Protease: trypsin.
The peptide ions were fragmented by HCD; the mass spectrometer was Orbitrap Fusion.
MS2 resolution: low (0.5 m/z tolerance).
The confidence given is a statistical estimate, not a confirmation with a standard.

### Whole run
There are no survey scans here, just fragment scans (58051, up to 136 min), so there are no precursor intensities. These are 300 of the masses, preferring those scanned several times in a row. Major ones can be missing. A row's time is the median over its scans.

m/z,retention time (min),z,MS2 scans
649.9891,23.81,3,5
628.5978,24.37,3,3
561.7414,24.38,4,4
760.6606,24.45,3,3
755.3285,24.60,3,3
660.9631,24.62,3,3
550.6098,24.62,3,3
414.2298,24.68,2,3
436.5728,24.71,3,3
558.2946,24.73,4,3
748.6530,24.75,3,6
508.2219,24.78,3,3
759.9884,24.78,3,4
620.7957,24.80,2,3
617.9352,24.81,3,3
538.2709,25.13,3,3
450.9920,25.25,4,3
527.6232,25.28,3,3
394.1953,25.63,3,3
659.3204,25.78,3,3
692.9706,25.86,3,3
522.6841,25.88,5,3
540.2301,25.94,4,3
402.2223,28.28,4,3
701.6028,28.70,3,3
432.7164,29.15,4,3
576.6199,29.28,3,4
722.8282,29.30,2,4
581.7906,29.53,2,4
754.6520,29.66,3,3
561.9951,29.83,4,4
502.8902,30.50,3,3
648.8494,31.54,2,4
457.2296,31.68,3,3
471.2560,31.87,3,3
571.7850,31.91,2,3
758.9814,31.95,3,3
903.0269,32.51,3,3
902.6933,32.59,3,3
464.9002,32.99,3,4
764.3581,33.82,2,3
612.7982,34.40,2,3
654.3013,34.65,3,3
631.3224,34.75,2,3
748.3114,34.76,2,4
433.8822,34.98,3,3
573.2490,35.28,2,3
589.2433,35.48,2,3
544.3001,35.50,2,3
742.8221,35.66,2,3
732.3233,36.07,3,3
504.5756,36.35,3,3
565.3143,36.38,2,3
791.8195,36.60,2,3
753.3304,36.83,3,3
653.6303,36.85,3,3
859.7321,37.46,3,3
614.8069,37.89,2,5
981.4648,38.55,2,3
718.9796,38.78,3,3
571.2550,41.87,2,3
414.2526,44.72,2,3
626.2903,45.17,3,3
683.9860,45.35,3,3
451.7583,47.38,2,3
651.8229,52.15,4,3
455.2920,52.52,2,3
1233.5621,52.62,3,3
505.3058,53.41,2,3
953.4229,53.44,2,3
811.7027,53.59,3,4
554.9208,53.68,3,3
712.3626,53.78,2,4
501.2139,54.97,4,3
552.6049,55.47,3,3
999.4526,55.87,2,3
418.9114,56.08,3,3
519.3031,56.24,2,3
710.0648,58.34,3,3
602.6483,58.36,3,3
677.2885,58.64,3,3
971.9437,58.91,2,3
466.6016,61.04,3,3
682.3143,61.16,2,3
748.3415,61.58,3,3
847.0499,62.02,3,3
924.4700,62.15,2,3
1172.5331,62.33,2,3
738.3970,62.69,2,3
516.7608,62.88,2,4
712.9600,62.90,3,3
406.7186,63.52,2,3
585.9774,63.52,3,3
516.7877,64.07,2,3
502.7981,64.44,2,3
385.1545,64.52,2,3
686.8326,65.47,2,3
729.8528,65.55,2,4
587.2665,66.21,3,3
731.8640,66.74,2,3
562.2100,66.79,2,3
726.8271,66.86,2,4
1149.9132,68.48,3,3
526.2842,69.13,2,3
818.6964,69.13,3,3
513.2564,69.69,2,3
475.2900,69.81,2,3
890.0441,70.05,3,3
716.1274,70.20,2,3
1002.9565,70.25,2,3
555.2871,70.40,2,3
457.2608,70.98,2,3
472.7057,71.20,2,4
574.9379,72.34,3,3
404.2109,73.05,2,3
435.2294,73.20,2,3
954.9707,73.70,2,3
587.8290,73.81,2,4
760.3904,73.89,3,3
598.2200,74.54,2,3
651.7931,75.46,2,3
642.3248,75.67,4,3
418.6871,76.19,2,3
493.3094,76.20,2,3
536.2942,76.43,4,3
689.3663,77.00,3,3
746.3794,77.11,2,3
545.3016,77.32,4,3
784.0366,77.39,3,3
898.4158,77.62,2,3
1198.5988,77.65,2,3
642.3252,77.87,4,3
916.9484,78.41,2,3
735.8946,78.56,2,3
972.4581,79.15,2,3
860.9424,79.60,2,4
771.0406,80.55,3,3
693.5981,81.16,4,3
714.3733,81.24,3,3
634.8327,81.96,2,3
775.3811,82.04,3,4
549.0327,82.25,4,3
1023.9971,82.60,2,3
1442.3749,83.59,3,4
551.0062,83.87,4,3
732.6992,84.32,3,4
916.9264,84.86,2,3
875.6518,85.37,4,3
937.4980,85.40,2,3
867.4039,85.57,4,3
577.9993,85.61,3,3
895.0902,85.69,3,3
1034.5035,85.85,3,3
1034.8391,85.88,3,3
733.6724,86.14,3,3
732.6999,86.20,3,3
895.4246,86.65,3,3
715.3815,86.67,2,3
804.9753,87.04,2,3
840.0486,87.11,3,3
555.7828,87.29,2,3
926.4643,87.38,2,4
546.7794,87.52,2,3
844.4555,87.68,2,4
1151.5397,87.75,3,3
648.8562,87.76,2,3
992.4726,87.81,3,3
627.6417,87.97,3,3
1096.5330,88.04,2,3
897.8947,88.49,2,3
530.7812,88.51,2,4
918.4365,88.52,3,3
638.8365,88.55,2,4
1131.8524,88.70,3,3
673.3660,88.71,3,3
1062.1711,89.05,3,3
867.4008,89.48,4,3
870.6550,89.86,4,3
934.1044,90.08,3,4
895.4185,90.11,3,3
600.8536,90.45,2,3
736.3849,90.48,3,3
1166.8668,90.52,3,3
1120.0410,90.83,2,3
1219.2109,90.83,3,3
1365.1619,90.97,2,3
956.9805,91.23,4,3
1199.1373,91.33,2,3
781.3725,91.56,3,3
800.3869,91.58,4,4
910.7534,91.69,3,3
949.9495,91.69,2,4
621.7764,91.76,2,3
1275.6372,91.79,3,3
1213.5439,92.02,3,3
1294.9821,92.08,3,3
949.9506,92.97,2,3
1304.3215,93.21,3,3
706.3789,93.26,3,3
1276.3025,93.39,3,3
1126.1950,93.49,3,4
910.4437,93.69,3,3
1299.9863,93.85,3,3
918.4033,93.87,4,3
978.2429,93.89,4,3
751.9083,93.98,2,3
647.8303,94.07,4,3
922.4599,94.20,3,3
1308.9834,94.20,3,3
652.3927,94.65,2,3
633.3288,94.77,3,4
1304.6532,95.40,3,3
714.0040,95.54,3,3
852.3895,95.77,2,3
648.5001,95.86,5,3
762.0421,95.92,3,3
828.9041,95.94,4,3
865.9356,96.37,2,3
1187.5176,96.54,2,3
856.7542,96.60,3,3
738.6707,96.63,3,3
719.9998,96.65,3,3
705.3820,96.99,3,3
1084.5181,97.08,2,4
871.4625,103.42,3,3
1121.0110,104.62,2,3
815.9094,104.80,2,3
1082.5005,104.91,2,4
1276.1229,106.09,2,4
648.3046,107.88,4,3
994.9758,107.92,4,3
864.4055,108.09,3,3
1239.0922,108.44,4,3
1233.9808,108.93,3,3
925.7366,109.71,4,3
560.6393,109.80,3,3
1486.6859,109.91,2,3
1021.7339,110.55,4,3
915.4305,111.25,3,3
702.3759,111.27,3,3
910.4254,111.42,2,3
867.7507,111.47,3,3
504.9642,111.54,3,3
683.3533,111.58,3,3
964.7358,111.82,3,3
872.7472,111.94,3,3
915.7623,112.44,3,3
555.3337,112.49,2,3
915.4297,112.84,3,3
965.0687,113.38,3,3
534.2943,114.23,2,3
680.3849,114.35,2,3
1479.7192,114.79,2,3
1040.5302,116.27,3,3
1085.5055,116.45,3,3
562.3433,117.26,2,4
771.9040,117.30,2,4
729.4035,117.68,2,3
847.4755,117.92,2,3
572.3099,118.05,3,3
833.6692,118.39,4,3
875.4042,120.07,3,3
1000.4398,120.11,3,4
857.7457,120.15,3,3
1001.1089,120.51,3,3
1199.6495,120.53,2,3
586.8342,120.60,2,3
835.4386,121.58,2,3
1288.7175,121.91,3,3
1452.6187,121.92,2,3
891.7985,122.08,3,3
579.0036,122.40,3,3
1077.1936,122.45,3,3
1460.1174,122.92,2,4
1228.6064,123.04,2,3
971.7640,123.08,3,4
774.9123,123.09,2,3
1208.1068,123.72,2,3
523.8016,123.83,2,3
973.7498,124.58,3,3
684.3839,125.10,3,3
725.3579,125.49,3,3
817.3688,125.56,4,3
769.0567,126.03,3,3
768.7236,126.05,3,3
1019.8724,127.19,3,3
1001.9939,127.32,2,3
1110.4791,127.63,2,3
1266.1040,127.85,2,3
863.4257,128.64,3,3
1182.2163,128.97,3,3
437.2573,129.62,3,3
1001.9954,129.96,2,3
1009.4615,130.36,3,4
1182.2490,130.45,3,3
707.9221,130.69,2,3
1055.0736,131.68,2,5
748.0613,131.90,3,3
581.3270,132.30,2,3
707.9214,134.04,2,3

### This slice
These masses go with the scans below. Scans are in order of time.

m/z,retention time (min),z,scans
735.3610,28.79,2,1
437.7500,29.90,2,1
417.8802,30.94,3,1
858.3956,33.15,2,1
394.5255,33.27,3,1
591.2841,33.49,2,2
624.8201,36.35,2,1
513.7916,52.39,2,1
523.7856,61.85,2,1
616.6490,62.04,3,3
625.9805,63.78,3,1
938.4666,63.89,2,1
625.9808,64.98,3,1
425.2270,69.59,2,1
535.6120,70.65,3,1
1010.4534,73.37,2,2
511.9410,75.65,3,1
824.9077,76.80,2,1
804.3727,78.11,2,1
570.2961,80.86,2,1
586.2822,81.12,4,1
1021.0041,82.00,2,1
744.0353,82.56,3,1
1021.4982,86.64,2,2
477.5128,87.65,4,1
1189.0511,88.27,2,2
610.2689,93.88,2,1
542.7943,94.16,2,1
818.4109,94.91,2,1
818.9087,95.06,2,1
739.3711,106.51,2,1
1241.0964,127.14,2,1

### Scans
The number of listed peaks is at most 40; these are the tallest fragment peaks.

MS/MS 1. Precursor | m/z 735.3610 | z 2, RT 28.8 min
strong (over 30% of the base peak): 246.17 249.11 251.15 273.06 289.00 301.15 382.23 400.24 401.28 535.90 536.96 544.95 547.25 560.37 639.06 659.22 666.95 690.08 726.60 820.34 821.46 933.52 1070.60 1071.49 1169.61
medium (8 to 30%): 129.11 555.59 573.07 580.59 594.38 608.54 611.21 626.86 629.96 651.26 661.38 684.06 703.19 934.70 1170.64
Assignments: 246.17 is y2, 547.25 is y5, 820.34 is y8, 933.52 is y9, 1070.60 is y10, 535.90 is y10^2+, 1169.61 is y11, 666.95 is y12^2+, 301.15 is b2, 400.24 is b3, 382.23 is b3-H2O, 273.06 is a2, 726.60 is p-H2O^2+, 821.46 is y8 isotope, 934.70 is y9 isotope, 1071.49 is y10 isotope, 1170.64 is y11 isotope
Best match: HYVHLSADEATAR
Conf.: 0.99

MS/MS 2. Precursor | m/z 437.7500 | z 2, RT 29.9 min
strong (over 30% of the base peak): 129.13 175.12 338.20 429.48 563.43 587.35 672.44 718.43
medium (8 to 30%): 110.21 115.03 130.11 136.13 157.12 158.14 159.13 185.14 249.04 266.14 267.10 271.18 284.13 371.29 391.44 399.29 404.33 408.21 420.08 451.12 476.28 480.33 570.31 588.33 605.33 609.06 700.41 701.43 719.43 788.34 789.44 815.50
Assignments: 175.12 is y1, 476.28 is y4, 605.33 is y5, 718.43 is y6, 399.29 is b3, 587.35 is b5, 700.41 is b6, 157.12 is y1-H2O, 271.18 is y2-NH3, 570.31 is b5-NH3, 129.13 is a1, 371.29 is a3, 719.43 is y6 isotope
Best match: RLEMGIR
Conf.: 0.99

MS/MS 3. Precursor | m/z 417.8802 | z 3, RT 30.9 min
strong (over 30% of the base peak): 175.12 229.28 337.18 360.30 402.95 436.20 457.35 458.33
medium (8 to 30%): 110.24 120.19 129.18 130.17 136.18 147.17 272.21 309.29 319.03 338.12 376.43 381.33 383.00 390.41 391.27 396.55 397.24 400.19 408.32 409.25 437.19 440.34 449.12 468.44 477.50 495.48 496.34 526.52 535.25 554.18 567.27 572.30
Assignments: 175.12 is y1, 360.30 is y3, 457.35 is y4, 572.30 is y5, 337.18 is b3, 436.20 is b4, 567.27 is b5, 440.34 is y4-NH3, 229.28 is y6^3+ or y4^2+, 110.24 is imm H, 437.19 is b4 isotope
Best match: (fo)-HGNVMLDPGKR
Conf.: 0.85

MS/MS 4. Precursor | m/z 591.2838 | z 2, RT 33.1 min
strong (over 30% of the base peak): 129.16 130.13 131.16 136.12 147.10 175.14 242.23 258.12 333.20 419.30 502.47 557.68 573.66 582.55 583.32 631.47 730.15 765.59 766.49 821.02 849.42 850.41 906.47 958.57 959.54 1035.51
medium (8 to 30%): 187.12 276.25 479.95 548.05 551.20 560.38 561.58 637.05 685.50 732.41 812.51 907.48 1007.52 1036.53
Assignments: 147.10 is y1, 333.20 is y3, 551.20 is y5, 502.47 is b4, 631.47 is b5, 849.42 is b7, 906.47 is b8, 1035.51 is b9, 129.16 is a1, 276.25 is a2 or y2, 1007.52 is y9-H2O or a9, 582.55 is p-H2O^2+, 850.41 is b7 isotope, 907.48 is b8 isotope, 1036.53 is b9 isotope
Best match: RFVVECDGEK
Conf.: 0.90

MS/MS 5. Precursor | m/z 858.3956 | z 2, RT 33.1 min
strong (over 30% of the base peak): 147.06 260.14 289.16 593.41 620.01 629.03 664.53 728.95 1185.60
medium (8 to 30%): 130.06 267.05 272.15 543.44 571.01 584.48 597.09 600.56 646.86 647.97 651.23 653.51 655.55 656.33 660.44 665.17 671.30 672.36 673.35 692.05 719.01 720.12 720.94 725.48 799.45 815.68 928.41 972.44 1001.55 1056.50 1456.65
Assignments: 147.06 is y1, 260.14 is y2, 660.44 is y6, 543.44 is b4, 671.30 is b5, 799.45 is b6, 928.41 is b7, 1056.50 is b8, 1185.60 is b9, 593.41 is b9^2+, 629.03 is b10^2+, 664.53 is b11^2+, 1456.65 is b12, 728.95 is b12^2+, 130.06 is y1-NH3
Best match: ERQEQQEQEAAELQ
Conf.: 0.99

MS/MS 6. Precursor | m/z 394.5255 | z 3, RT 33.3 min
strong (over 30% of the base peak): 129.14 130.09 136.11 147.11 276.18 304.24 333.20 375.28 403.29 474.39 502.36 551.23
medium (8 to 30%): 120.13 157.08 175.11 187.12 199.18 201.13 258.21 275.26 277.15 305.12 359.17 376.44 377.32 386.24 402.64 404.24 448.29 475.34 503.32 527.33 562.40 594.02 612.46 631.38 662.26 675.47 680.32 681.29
Same neutral mass as scan 4, at another charge and at about the same time. Recurring here: scan 4's b4, b5, y1, y3 and y5.
Assignments: 147.11 is y1, 333.20 is y3, 448.29 is y4, 551.23 is y5, 680.32 is y6, 304.24 is b2, 403.29 is b3, 502.36 is b4, 631.38 is b5, 258.21 is y2-H2O, 662.26 is y6-H2O, 386.24 is b3-NH3, 375.28 is a3, 129.14 is a1 or y1-H2O, 276.18 is y2 or a2, 120.13 is imm F, 404.24 is b3 isotope, 503.32 is b4 isotope, 681.29 is y6 isotope
Best match: RFVVECDGEK
Conf.: 0.90

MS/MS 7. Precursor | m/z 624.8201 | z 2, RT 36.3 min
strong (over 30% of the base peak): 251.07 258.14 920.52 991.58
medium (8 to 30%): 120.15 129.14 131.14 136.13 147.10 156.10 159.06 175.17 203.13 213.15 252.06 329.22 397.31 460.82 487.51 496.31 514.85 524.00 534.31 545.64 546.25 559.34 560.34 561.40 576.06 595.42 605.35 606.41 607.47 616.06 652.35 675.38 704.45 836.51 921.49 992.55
Assignments: 156.10 is y1, 397.31 is y3, 534.31 is y4, 605.35 is y5, 704.45 is y6, 920.52 is y8, 460.82 is y8^2+, 991.58 is y9, 496.31 is y9^2+, 159.06 is b2, 258.14 is b3, 329.22 is b4, 251.07 is y2-H2O, 131.14 is a2, 616.06 is p-H2O^2+, 921.49 is y8 isotope, 992.55 is y9 isotope
Best match: SAVASEVAHQLH
Conf.: 0.99

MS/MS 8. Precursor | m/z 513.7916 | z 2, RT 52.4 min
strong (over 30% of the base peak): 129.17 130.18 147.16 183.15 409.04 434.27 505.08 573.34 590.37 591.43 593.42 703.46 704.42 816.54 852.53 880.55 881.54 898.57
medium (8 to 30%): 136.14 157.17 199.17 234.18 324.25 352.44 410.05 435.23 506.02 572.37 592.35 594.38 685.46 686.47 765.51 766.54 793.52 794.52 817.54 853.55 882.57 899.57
Assignments: 147.16 is y1, 234.18 is y2, 434.27 is y4, 590.37 is y5, 703.46 is y6, 352.44 is y6^2+, 816.54 is y7, 409.04 is y7^2+, 324.25 is b3, 593.42 is b5, 793.52 is b7, 880.55 is b8, 129.17 is y1-H2O, 572.37 is y5-H2O, 685.46 is y6-H2O, 686.47 is y6-NH3, 183.15 is a2, 765.51 is a7, 505.08 is p-H2O^2+, 435.23 is y4 isotope, 591.43 is y5 isotope, 594.38 is b5 isotope, 704.42 is y6 isotope
Best match: [-17.0265]-QVLIRPCSK
Conf.: 0.90

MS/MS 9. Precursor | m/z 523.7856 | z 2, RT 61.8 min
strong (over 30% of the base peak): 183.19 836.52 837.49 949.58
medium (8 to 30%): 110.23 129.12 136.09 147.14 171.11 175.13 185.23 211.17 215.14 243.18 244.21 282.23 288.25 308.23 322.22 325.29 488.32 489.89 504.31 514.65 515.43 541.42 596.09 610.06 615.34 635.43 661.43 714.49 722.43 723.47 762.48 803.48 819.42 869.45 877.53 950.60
Assignments: 175.13 is y1, 288.25 is y2, 488.32 is y4, 635.43 is y5, 722.43 is y6, 836.52 is y7, 949.58 is y8, 211.17 is b2, 325.29 is b3, 819.42 is y7-NH3, 308.23 is b3-NH3, 541.42 is b5-H2O, 183.19 is a2, 723.47 is y6 isotope, 837.49 is y7 isotope
Best match: PLNSFAELR
Conf.: 0.99

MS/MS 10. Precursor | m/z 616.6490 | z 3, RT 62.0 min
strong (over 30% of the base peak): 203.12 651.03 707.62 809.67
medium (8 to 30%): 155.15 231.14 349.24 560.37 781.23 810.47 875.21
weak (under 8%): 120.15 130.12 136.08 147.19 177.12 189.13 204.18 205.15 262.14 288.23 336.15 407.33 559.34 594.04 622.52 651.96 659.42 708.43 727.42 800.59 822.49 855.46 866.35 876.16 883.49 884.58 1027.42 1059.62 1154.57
Assignments: 147.19 is y1, 262.14 is y2, 349.24 is y3, 559.34 is y5, 727.42 is y7, 883.49 is y8, 594.04 is y11^2+, 622.52 is y12^2+, 651.03 is y13^2+, 707.62 is y14^2+, 781.23 is y15^2+, 809.67 is y16^2+, 875.21 is y17^2+, 231.14 is b2, 288.23 is b3, 130.12 is y1-NH3, 800.59 is y16-H2O^2+, 203.12 is a2, 120.15 is imm F
Best match: VMGFIGGTSDRPAPISDK
Conf.: 0.99

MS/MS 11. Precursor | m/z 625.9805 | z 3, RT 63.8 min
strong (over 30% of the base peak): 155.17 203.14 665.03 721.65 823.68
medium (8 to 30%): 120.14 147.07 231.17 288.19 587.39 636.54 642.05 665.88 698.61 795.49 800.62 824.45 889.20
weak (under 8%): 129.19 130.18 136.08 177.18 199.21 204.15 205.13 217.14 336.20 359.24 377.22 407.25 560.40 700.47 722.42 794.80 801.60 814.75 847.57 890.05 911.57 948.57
Against scan 10, this peptide measures about 27.99 Da heavier. Shared peaks include scan 10's b2, b3 and y1. Shifted by that mass, divided by the ion's charge: scan 10's y3 to 377.22, y5 to 587.39, y8 to 911.57, y13^2+ to 665.03, y14^2+ to 721.65.
Assignments: 147.07 is y1, 377.22 is y3, 587.39 is y5, 911.57 is y8, 665.03 is y13^2+, 721.65 is y14^2+, 794.80 is y15^2+, 823.68 is y16^2+, 889.20 is y17^2+, 231.17 is b2, 288.19 is b3, 129.19 is y1-H2O, 359.24 is y3-H2O, 203.14 is a2, 407.25 is a4, 636.54 is y12^2+ or b13-H2O^2+, 120.14 is imm F
Best match: VMGFIGGTSDRPAPIS(fo)DK
Conf.: 0.85

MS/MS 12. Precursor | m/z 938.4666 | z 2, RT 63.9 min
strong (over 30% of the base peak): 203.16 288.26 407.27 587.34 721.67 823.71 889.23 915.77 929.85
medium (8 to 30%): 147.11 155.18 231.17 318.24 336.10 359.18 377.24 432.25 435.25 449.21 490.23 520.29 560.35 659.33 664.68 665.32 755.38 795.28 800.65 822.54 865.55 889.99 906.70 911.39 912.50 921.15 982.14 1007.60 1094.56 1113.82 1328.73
Same neutral mass as scan 11, in a different charge state and at about the same time. Recurring here: scan 11's y3, y5, y8, y13^2+, y14^2+, y15^2+, y16^2+ and y17^2+.
Assignments: 147.11 is y1, 377.24 is y3, 490.23 is y4, 587.34 is y5, 755.38 is y7, 911.39 is y8, 1328.73 is y13, 665.32 is y13^2+, 721.67 is y14^2+, 795.28 is y15^2+, 823.71 is y16^2+, 889.23 is y17^2+, 231.17 is b2, 288.26 is b3, 435.25 is b4, 865.55 is b17^2+, 359.18 is y3-H2O, 203.16 is a2, 407.27 is a4, 520.29 is a5, 929.85 is p-H2O^2+, 912.50 is y8 isotope
Best match: VMGFIGGTSDRPAPIS(fo)DK
Conf.: 0.90

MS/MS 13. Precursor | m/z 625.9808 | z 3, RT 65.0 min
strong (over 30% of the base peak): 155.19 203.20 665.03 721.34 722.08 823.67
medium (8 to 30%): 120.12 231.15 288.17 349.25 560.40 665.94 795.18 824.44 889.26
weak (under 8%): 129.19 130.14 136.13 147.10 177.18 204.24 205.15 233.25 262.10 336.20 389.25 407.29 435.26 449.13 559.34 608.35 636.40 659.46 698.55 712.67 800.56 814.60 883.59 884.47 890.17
Same precursor as scan 11. A modification may sit on another residue here, which would move the fragments between the two sites. The peaks in common include that scan's b2, b3, y1, y13^2+, y14^2+, y15^2+, y16^2+ and y17^2+.
Assignments: 147.10 is y1, 262.10 is y2, 349.25 is y3, 559.34 is y5, 883.59 is y8, 636.40 is y12^2+, 665.03 is y13^2+, 721.34 is y14^2+, 795.18 is y15^2+, 823.67 is y16^2+, 889.26 is y17^2+, 231.15 is b2, 288.17 is b3, 435.26 is b4, 659.46 is b13^2+, 129.19 is y1-H2O, 203.20 is a2, 120.12 is imm F, 884.47 is y8 isotope
Best match: VMGFIGGTS(fo)DRPAPISDK
Conf.: 0.60
Could also be: VMGFIGGT(fo)SDRPAPISDK (0.30)
The doubt is over which residue is modified.

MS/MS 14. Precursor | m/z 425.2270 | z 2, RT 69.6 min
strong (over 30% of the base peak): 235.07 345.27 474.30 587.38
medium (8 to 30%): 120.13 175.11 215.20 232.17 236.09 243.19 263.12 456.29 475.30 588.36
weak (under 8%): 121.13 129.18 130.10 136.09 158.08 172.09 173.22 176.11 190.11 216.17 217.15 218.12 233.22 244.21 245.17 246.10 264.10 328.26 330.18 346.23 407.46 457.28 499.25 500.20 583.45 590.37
Assignments: 175.11 is y1, 232.17 is y2, 345.27 is y3, 474.30 is y4, 587.38 is y5, 263.12 is b2, 158.08 is y1-NH3, 215.20 is y2-NH3, 328.26 is y3-NH3, 456.29 is y4-H2O, 245.17 is b2-H2O, 235.07 is a2, 590.37 is a5, 120.13 is imm F, 475.30 is y4 isotope, 588.36 is y5 isotope
Best match: DFIEIGR
Conf.: 0.99

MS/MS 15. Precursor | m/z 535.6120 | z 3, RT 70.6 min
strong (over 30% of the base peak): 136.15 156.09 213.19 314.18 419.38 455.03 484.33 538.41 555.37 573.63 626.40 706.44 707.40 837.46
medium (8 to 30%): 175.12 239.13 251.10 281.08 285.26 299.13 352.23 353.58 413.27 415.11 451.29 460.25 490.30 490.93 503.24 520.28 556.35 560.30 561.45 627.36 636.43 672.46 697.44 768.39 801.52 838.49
Assignments: 156.09 is y1, 213.19 is y2, 314.18 is y3, 413.27 is y4, 484.33 is y5, 555.37 is y6, 626.40 is y7, 697.44 is y8, 768.39 is y9, 239.13 is b2, 352.23 is b3, 451.29 is b4, 538.41 is b5, 706.44 is b7, 837.46 is b8, 419.38 is b8^2+, 455.03 is b9^2+, 490.30 is b10^2+, 520.28 is b5-H2O, 556.35 is y6 isotope, 707.40 is b7 isotope, 838.49 is b8 isotope
Best match: THLVSPAMAAAAAVTGH
Conf.: 0.99

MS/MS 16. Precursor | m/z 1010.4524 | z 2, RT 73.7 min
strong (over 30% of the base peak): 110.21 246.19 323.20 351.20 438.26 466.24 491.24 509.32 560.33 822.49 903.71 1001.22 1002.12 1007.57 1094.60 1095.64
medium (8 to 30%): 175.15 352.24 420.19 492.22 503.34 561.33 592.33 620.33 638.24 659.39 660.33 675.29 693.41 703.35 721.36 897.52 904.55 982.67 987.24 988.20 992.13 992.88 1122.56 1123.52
Assignments: no ion series assigned
Best match: unidentified

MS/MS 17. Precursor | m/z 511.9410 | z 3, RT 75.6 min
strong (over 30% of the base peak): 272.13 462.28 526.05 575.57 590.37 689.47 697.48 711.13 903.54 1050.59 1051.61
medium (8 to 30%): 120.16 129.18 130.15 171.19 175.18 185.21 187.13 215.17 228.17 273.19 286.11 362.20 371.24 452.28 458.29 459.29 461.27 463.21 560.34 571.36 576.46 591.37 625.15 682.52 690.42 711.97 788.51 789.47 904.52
Assignments: 175.18 is y1, 462.28 is y4, 590.37 is y5, 689.47 is y6, 788.51 is y7, 903.54 is y8, 452.28 is y8^2+, 1050.59 is y9, 526.05 is y9^2+, 575.57 is y10^2+, 625.15 is y11^2+, 682.52 is y12^2+, 711.13 is y13^2+, 171.19 is b2, 286.11 is b3, 120.16 is imm F, 463.21 is y4 isotope, 591.37 is y5 isotope, 690.42 is y6 isotope, 789.47 is y7 isotope, 904.52 is y8 isotope, 1051.61 is y9 isotope
Best match: IGDVVFDVVKPCSR
Conf.: 0.90

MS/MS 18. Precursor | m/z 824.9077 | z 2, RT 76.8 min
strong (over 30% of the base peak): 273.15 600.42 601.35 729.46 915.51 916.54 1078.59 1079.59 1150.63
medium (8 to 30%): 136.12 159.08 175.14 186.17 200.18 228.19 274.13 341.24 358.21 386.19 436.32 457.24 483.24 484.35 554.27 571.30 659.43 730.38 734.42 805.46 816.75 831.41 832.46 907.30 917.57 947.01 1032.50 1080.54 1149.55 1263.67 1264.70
Assignments: 175.14 is y1, 600.42 is y5, 729.46 is y6, 915.51 is y7, 1078.59 is y8, 1149.55 is y9, 1263.67 is y10, 273.15 is b3, 386.19 is b4, 571.30 is b6, 734.42 is b7, 483.24 is b5-NH3, 554.27 is b6-NH3, 1032.50 is b9-NH3, 358.21 is a4, 136.12 is imm Y, 601.35 is y5 isotope, 730.38 is y6 isotope, 916.54 is y7 isotope, 1264.70 is y10 isotope
Best match: SANINAYWEPNTLR
Conf.: 0.50
Could also be: SANLNAYWEPNTLR (0.50)
Leucine and isoleucine cannot be told apart here.

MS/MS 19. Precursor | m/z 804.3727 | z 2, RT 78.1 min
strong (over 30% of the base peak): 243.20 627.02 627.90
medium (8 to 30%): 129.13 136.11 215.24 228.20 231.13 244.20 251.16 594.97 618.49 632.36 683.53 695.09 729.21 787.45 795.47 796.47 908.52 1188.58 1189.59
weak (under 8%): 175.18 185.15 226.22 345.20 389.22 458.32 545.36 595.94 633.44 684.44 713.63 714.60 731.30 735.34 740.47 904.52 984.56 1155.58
Assignments: 175.18 is y1, 545.36 is y5, 908.52 is y8, 1155.58 is y11, 627.02 is y12^2+, 683.53 is y13^2+, 243.20 is b2, 228.20 is y2-H2O, 226.22 is b2-NH3, 215.24 is a2
Best match: IEIPGCSLCM[+15.9949]GNQAR
Conf.: 0.90

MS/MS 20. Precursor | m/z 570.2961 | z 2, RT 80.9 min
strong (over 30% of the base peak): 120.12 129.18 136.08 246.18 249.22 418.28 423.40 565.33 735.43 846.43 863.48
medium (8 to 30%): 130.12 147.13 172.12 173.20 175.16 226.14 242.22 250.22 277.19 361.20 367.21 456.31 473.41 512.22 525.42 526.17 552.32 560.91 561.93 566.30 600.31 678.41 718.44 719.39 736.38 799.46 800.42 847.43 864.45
Assignments: 175.16 is y1, 246.18 is y2, 361.20 is y3, 418.28 is y4, 565.33 is y5, 678.41 is y6, 735.43 is y7, 863.48 is y8, 277.19 is b2, 718.44 is y7-NH3, 846.43 is y8-NH3, 249.22 is a2, 120.12 is imm F, 566.30 is y5 isotope, 736.38 is y7 isotope, 847.43 is y8-NH3 isotope, 864.45 is y8 isotope
Best match: YLQGLFGN(deam)AR
Conf.: 0.99

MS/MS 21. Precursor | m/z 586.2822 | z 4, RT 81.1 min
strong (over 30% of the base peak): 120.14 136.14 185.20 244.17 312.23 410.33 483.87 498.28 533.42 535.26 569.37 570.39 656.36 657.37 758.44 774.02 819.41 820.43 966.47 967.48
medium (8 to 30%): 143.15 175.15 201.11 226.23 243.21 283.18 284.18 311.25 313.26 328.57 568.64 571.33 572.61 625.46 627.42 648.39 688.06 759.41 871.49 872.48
Assignments: 175.15 is y1, 312.23 is y2, 498.28 is y4, 569.37 is y5, 656.36 is y6, 819.41 is y7, 410.33 is y7^2+, 966.47 is y8, 483.87 is y8^2+, 533.42 is y9^2+, 568.64 is y10^2+, 625.46 is y11^2+, 243.21 is b2, 535.26 is b4, 648.39 is b5, 226.23 is b2-NH3, 120.14 is imm F, 136.14 is imm Y, 657.37 is y6 isotope, 820.43 is y7 isotope, 967.48 is y8 isotope
Best match: NKYELSDNELAVFYSAADHR
Conf.: 0.99

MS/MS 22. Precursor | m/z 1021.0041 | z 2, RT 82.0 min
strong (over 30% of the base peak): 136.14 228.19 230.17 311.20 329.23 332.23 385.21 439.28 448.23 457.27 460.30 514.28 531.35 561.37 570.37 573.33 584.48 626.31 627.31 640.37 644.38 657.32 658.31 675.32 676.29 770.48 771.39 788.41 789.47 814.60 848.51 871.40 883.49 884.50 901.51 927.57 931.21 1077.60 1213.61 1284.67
Assignments: 460.30 is y4, 573.33 is y5, 927.57 is y9, 1213.61 is y12, 1284.67 is y13, 531.35 is b6, 514.28 is b6-NH3, 626.31 is b7-H2O, 644.38 is y6 or b7
Best match: GAQNGCIIAGDNPDAALALEK
Conf.: 0.90

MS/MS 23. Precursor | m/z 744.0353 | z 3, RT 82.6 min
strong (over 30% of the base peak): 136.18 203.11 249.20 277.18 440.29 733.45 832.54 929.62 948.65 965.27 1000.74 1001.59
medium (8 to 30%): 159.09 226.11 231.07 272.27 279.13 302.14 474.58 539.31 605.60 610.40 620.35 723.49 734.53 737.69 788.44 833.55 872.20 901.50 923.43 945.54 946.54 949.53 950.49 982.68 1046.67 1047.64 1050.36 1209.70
Assignments: 272.27 is y2, 440.29 is y4, 539.31 is y5, 610.40 is y6, 723.49 is y7, 948.65 is y9, 872.20 is y16^2+, 929.62 is y17^2+, 965.27 is y18^2+, 1000.74 is y19^2+, 1050.36 is y20^2+, 231.07 is b2, 302.14 is b3, 203.11 is a2, 949.53 is y9 isotope
Best match: MVAADNQDTSNLPQLAVPAPR with a sodium ion in place of a proton (+21.982 Da) (unlocalised)
Conf.: 0.90

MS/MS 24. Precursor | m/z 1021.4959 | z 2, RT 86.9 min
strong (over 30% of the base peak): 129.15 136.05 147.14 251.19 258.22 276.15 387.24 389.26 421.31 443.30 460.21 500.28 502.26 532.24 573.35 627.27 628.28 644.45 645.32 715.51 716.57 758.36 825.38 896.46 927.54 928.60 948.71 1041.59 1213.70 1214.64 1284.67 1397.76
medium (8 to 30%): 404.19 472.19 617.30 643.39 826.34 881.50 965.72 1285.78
Against scan 22, this peptide measures about 0.98 Da heavier. The peaks in common include that scan's y4, y5, y9, y12 and y13.
Assignments: 147.14 is y1, 276.15 is y2, 389.26 is y3, 460.21 is y4, 573.35 is y5, 644.45 is y6, 715.51 is y7, 927.54 is y9, 1041.59 is y10, 1213.70 is y12, 1284.67 is y13, 1397.76 is y14, 532.24 is b6, 758.36 is b8, 627.27 is b7-H2O, 628.28 is b7-NH3, 617.30 is a7, 129.15 is b2 or y1-H2O, 928.60 is y9 isotope, 1214.64 is y12 isotope, 1285.78 is y13 isotope
Best match: GAQN[+0.9840]GCIIAGDNPDAALALEK
Conf.: 0.85
Could also be: GAQ[+0.9840]NGCIIAGDNPDAALALEK (0.05)
The doubt is over which residue is modified.

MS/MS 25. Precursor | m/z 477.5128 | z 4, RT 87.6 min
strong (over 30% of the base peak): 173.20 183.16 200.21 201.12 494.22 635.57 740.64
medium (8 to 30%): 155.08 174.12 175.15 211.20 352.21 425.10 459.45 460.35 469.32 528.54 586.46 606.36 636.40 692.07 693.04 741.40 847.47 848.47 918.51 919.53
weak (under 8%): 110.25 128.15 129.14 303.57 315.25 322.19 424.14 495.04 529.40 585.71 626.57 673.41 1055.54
Assignments: 175.15 is y1, 322.19 is y2, 469.32 is y3, 606.36 is y4, 303.57 is y4^2+, 847.47 is y7, 918.51 is y8, 1055.54 is y9, 528.54 is y9^2+, 635.57 is y11^2+, 692.07 is y12^2+, 740.64 is y13^2+, 494.22 is y13^3+, 315.25 is b3, 626.57 is y11-H2O^2+, 183.16 is b2-H2O, 173.20 is a2, 110.25 is imm H, 848.47 is y7 isotope, 919.53 is y8 isotope
Best match: TVNLPIVDHAGALHFFR
Conf.: 0.99

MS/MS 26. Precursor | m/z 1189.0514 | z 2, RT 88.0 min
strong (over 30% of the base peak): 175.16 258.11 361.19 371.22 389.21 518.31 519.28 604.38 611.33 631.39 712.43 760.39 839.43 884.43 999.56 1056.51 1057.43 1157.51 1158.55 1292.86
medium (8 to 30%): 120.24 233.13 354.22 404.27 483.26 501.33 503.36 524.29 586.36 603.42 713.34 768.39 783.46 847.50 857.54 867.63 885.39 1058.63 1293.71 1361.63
Assignments: 175.16 is y1, 361.19 is y3, 524.29 is y4, 611.33 is y5, 712.43 is y6, 783.46 is y7, 884.43 is y8, 1056.51 is y10, 1157.51 is y11, 1361.63 is y13, 389.21 is b3, 518.31 is b4, 631.39 is b5, 760.39 is b6, 371.22 is b3-H2O, 501.33 is b4-NH3, 233.13 is a2, 603.42 is a5, 999.56 is y9 or b8-NH3, 713.34 is y6 isotope, 885.39 is y8 isotope, 1057.43 is y10 isotope, 1158.55 is y11 isotope
Best match: FLQELEQQGFTGDTATSYADR
Conf.: 0.99

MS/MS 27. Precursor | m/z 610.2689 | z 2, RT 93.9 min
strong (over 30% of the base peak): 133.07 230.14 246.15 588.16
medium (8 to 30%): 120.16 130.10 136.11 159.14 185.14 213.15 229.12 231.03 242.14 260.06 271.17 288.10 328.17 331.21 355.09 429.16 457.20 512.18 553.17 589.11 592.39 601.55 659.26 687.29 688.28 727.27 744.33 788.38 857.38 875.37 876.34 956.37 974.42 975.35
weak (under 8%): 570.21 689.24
Assignments: 133.07 is y1, 246.15 is y2, 288.10 is b2, 744.33 is b6, 875.37 is b7, 974.42 is b8, 229.12 is y2-NH3, 328.17 is y3-NH3, 857.38 is b7-H2O, 956.37 is b8-H2O, 601.55 is p-H2O^2+, 876.34 is b7 isotope, 975.35 is b8 isotope
Best match: WTPDDEMVLN
Conf.: 0.99

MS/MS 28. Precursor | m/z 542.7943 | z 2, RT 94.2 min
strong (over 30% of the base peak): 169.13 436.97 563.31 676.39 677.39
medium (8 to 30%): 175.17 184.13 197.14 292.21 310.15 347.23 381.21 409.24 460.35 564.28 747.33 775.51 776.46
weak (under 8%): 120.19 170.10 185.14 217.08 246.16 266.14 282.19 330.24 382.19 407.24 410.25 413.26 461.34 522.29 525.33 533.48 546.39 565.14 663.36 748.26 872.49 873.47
Assignments: 175.17 is y1, 246.16 is y2, 347.23 is y3, 460.35 is y4, 563.31 is y5, 676.39 is y6, 775.51 is y7, 872.49 is y8, 436.97 is y8^2+, 310.15 is b3, 409.24 is b4, 522.29 is b5, 330.24 is y3-NH3, 546.39 is y5-NH3, 292.21 is b3-H2O, 381.21 is a4, 410.25 is b4 isotope, 461.34 is y4 isotope, 564.28 is y5 isotope, 677.39 is y6 isotope, 776.46 is y7 isotope, 873.47 is y8 isotope
Best match: [-17.0265]-QTPVICLTAR
Conf.: 0.90

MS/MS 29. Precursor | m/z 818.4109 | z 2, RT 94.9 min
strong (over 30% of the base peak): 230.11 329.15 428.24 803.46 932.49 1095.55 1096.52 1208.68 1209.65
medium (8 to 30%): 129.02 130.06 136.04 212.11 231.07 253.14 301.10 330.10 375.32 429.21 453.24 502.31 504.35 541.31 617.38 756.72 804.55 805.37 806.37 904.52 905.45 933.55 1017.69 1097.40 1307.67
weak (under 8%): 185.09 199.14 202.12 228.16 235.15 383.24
Assignments: 375.32 is y3, 504.35 is y4, 617.38 is y5, 803.46 is y7, 932.49 is y8, 1095.55 is y9, 1208.68 is y10, 1307.67 is y11, 230.11 is b2, 329.15 is b3, 428.24 is b4, 541.31 is b5, 212.11 is b2-H2O, 202.12 is a2, 301.10 is a3, 136.04 is imm Y, 429.21 is b4 isotope, 804.55 is y7 isotope, 933.55 is y8 isotope, 1096.52 is y9 isotope, 1209.65 is y10 isotope
Best match: DNVVIYEGELESLR
Conf.: 0.90

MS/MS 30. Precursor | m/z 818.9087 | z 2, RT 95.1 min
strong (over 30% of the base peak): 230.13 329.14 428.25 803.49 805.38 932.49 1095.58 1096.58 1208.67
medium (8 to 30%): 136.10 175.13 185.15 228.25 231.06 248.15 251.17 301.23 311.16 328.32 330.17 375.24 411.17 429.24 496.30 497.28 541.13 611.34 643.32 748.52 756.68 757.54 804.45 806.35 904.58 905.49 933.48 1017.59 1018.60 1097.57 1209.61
Assignments: 175.13 is y1, 375.24 is y3, 803.49 is y7, 932.49 is y8, 1095.58 is y9, 1208.67 is y10, 231.06 is b2, 330.17 is b3, 429.24 is b4, 411.17 is b4-H2O, 136.10 is imm Y, 804.45 is y7 isotope, 933.48 is y8 isotope, 1096.58 is y9 isotope, 1209.61 is y10 isotope
Best match: DN(deam)VVIYEGELESLR
Conf.: 0.15
Could also be: DNVVIYEGELESLR via the M+1 peak (0.10)

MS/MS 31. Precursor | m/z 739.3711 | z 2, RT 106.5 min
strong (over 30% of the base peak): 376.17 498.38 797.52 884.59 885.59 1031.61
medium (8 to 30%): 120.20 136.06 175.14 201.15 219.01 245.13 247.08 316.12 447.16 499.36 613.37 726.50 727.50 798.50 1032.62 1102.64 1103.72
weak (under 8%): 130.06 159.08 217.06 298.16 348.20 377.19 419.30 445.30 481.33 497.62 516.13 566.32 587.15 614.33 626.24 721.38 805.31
Assignments: 175.14 is y1, 498.38 is y4, 613.37 is y5, 726.50 is y6, 797.52 is y7, 884.59 is y8, 1031.61 is y9, 1102.64 is y10, 247.08 is b2, 376.17 is b3, 447.16 is b4, 481.33 is y4-NH3, 219.01 is a2, 348.20 is a3, 419.30 is a4, 566.32 is a5, 120.20 is imm F, 377.19 is b3 isotope, 499.36 is y4 isotope, 614.33 is y5 isotope, 727.50 is y6 isotope, 798.50 is y7 isotope, 885.59 is y8 isotope, 1032.62 is y9 isotope, 1103.72 is y10 isotope
Best match: MDEAFSALDPLIR
Conf.: 0.99

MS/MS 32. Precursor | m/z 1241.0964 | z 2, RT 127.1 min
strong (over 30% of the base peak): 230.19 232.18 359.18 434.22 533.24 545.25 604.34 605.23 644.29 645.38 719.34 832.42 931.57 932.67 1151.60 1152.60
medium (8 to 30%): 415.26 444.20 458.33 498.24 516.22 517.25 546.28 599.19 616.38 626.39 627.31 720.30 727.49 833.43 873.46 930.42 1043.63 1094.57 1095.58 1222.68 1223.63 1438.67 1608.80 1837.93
Assignments: 232.18 is y2, 434.22 is y4, 533.24 is y5, 604.34 is y6, 719.34 is y7, 832.42 is y8, 931.57 is y9, 1094.57 is y10, 1151.60 is y11, 1222.68 is y12, 1438.67 is y14, 1608.80 is y16, 1837.93 is y18, 230.19 is b2, 359.18 is b3, 545.25 is b4, 644.29 is b5, 873.46 is b7, 930.42 is b8, 1043.63 is b9, 516.22 is y5-NH3, 626.39 is b5-H2O, 727.49 is b6-H2O, 517.25 is a4, 616.38 is a5, 546.28 is b4 isotope, 605.23 is y6 isotope, 645.38 is b5 isotope, 720.30 is y7 isotope, 833.43 is y8 isotope, 932.67 is y9 isotope, 1095.58 is y10 isotope, 1152.60 is y11 isotope
Best match: TQEWVTQGLSEAGYVIDAVSDGR
Conf.: 0.99

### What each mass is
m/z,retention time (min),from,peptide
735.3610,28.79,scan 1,HYVHLSADEATAR
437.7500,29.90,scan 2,RLEMGIR
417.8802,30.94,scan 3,(fo)-HGNVMLDPGKR
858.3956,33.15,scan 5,ERQEQQEQEAAELQ
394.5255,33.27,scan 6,RFVVECDGEK
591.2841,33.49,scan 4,RFVVECDGEK
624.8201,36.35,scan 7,SAVASEVAHQLH
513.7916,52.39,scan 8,[-17.0265]-QVLIRPCSK
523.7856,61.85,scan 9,PLNSFAELR
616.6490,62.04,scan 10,VMGFIGGTSDRPAPISDK
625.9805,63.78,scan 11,VMGFIGGTSDRPAPIS(fo)DK
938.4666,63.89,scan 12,VMGFIGGTSDRPAPIS(fo)DK
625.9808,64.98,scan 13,VMGFIGGTS(fo)DRPAPISDK (site uncertain)
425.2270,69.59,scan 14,DFIEIGR
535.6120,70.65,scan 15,THLVSPAMAAAAAVTGH
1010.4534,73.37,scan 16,unknown
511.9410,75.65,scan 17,IGDVVFDVVKPCSR
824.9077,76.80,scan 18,SANINAYWEPNTLR (I or L uncertain)
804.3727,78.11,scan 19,IEIPGCSLCM[+15.9949]GNQAR
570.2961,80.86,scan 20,YLQGLFGN(deam)AR
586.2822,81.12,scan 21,NKYELSDNELAVFYSAADHR
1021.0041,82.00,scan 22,GAQNGCIIAGDNPDAALALEK
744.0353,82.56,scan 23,MVAADNQDTSNLPQLAVPAPR with a sodium ion in place of a proton (+21.982 Da) (unlocalised)
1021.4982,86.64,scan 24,GAQN[+0.9840]GCIIAGDNPDAALALEK (site uncertain)
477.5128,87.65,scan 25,TVNLPIVDHAGALHFFR
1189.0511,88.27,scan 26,FLQELEQQGFTGDTATSYADR
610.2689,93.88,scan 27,WTPDDEMVLN
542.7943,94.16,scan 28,[-17.0265]-QTPVICLTAR
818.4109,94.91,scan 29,DNVVIYEGELESLR
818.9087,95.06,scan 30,DN(deam)VVIYEGELESLR (only a guess)
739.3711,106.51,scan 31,MDEAFSALDPLIR
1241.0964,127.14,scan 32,TQEWVTQGLSEAGYVIDAVSDGR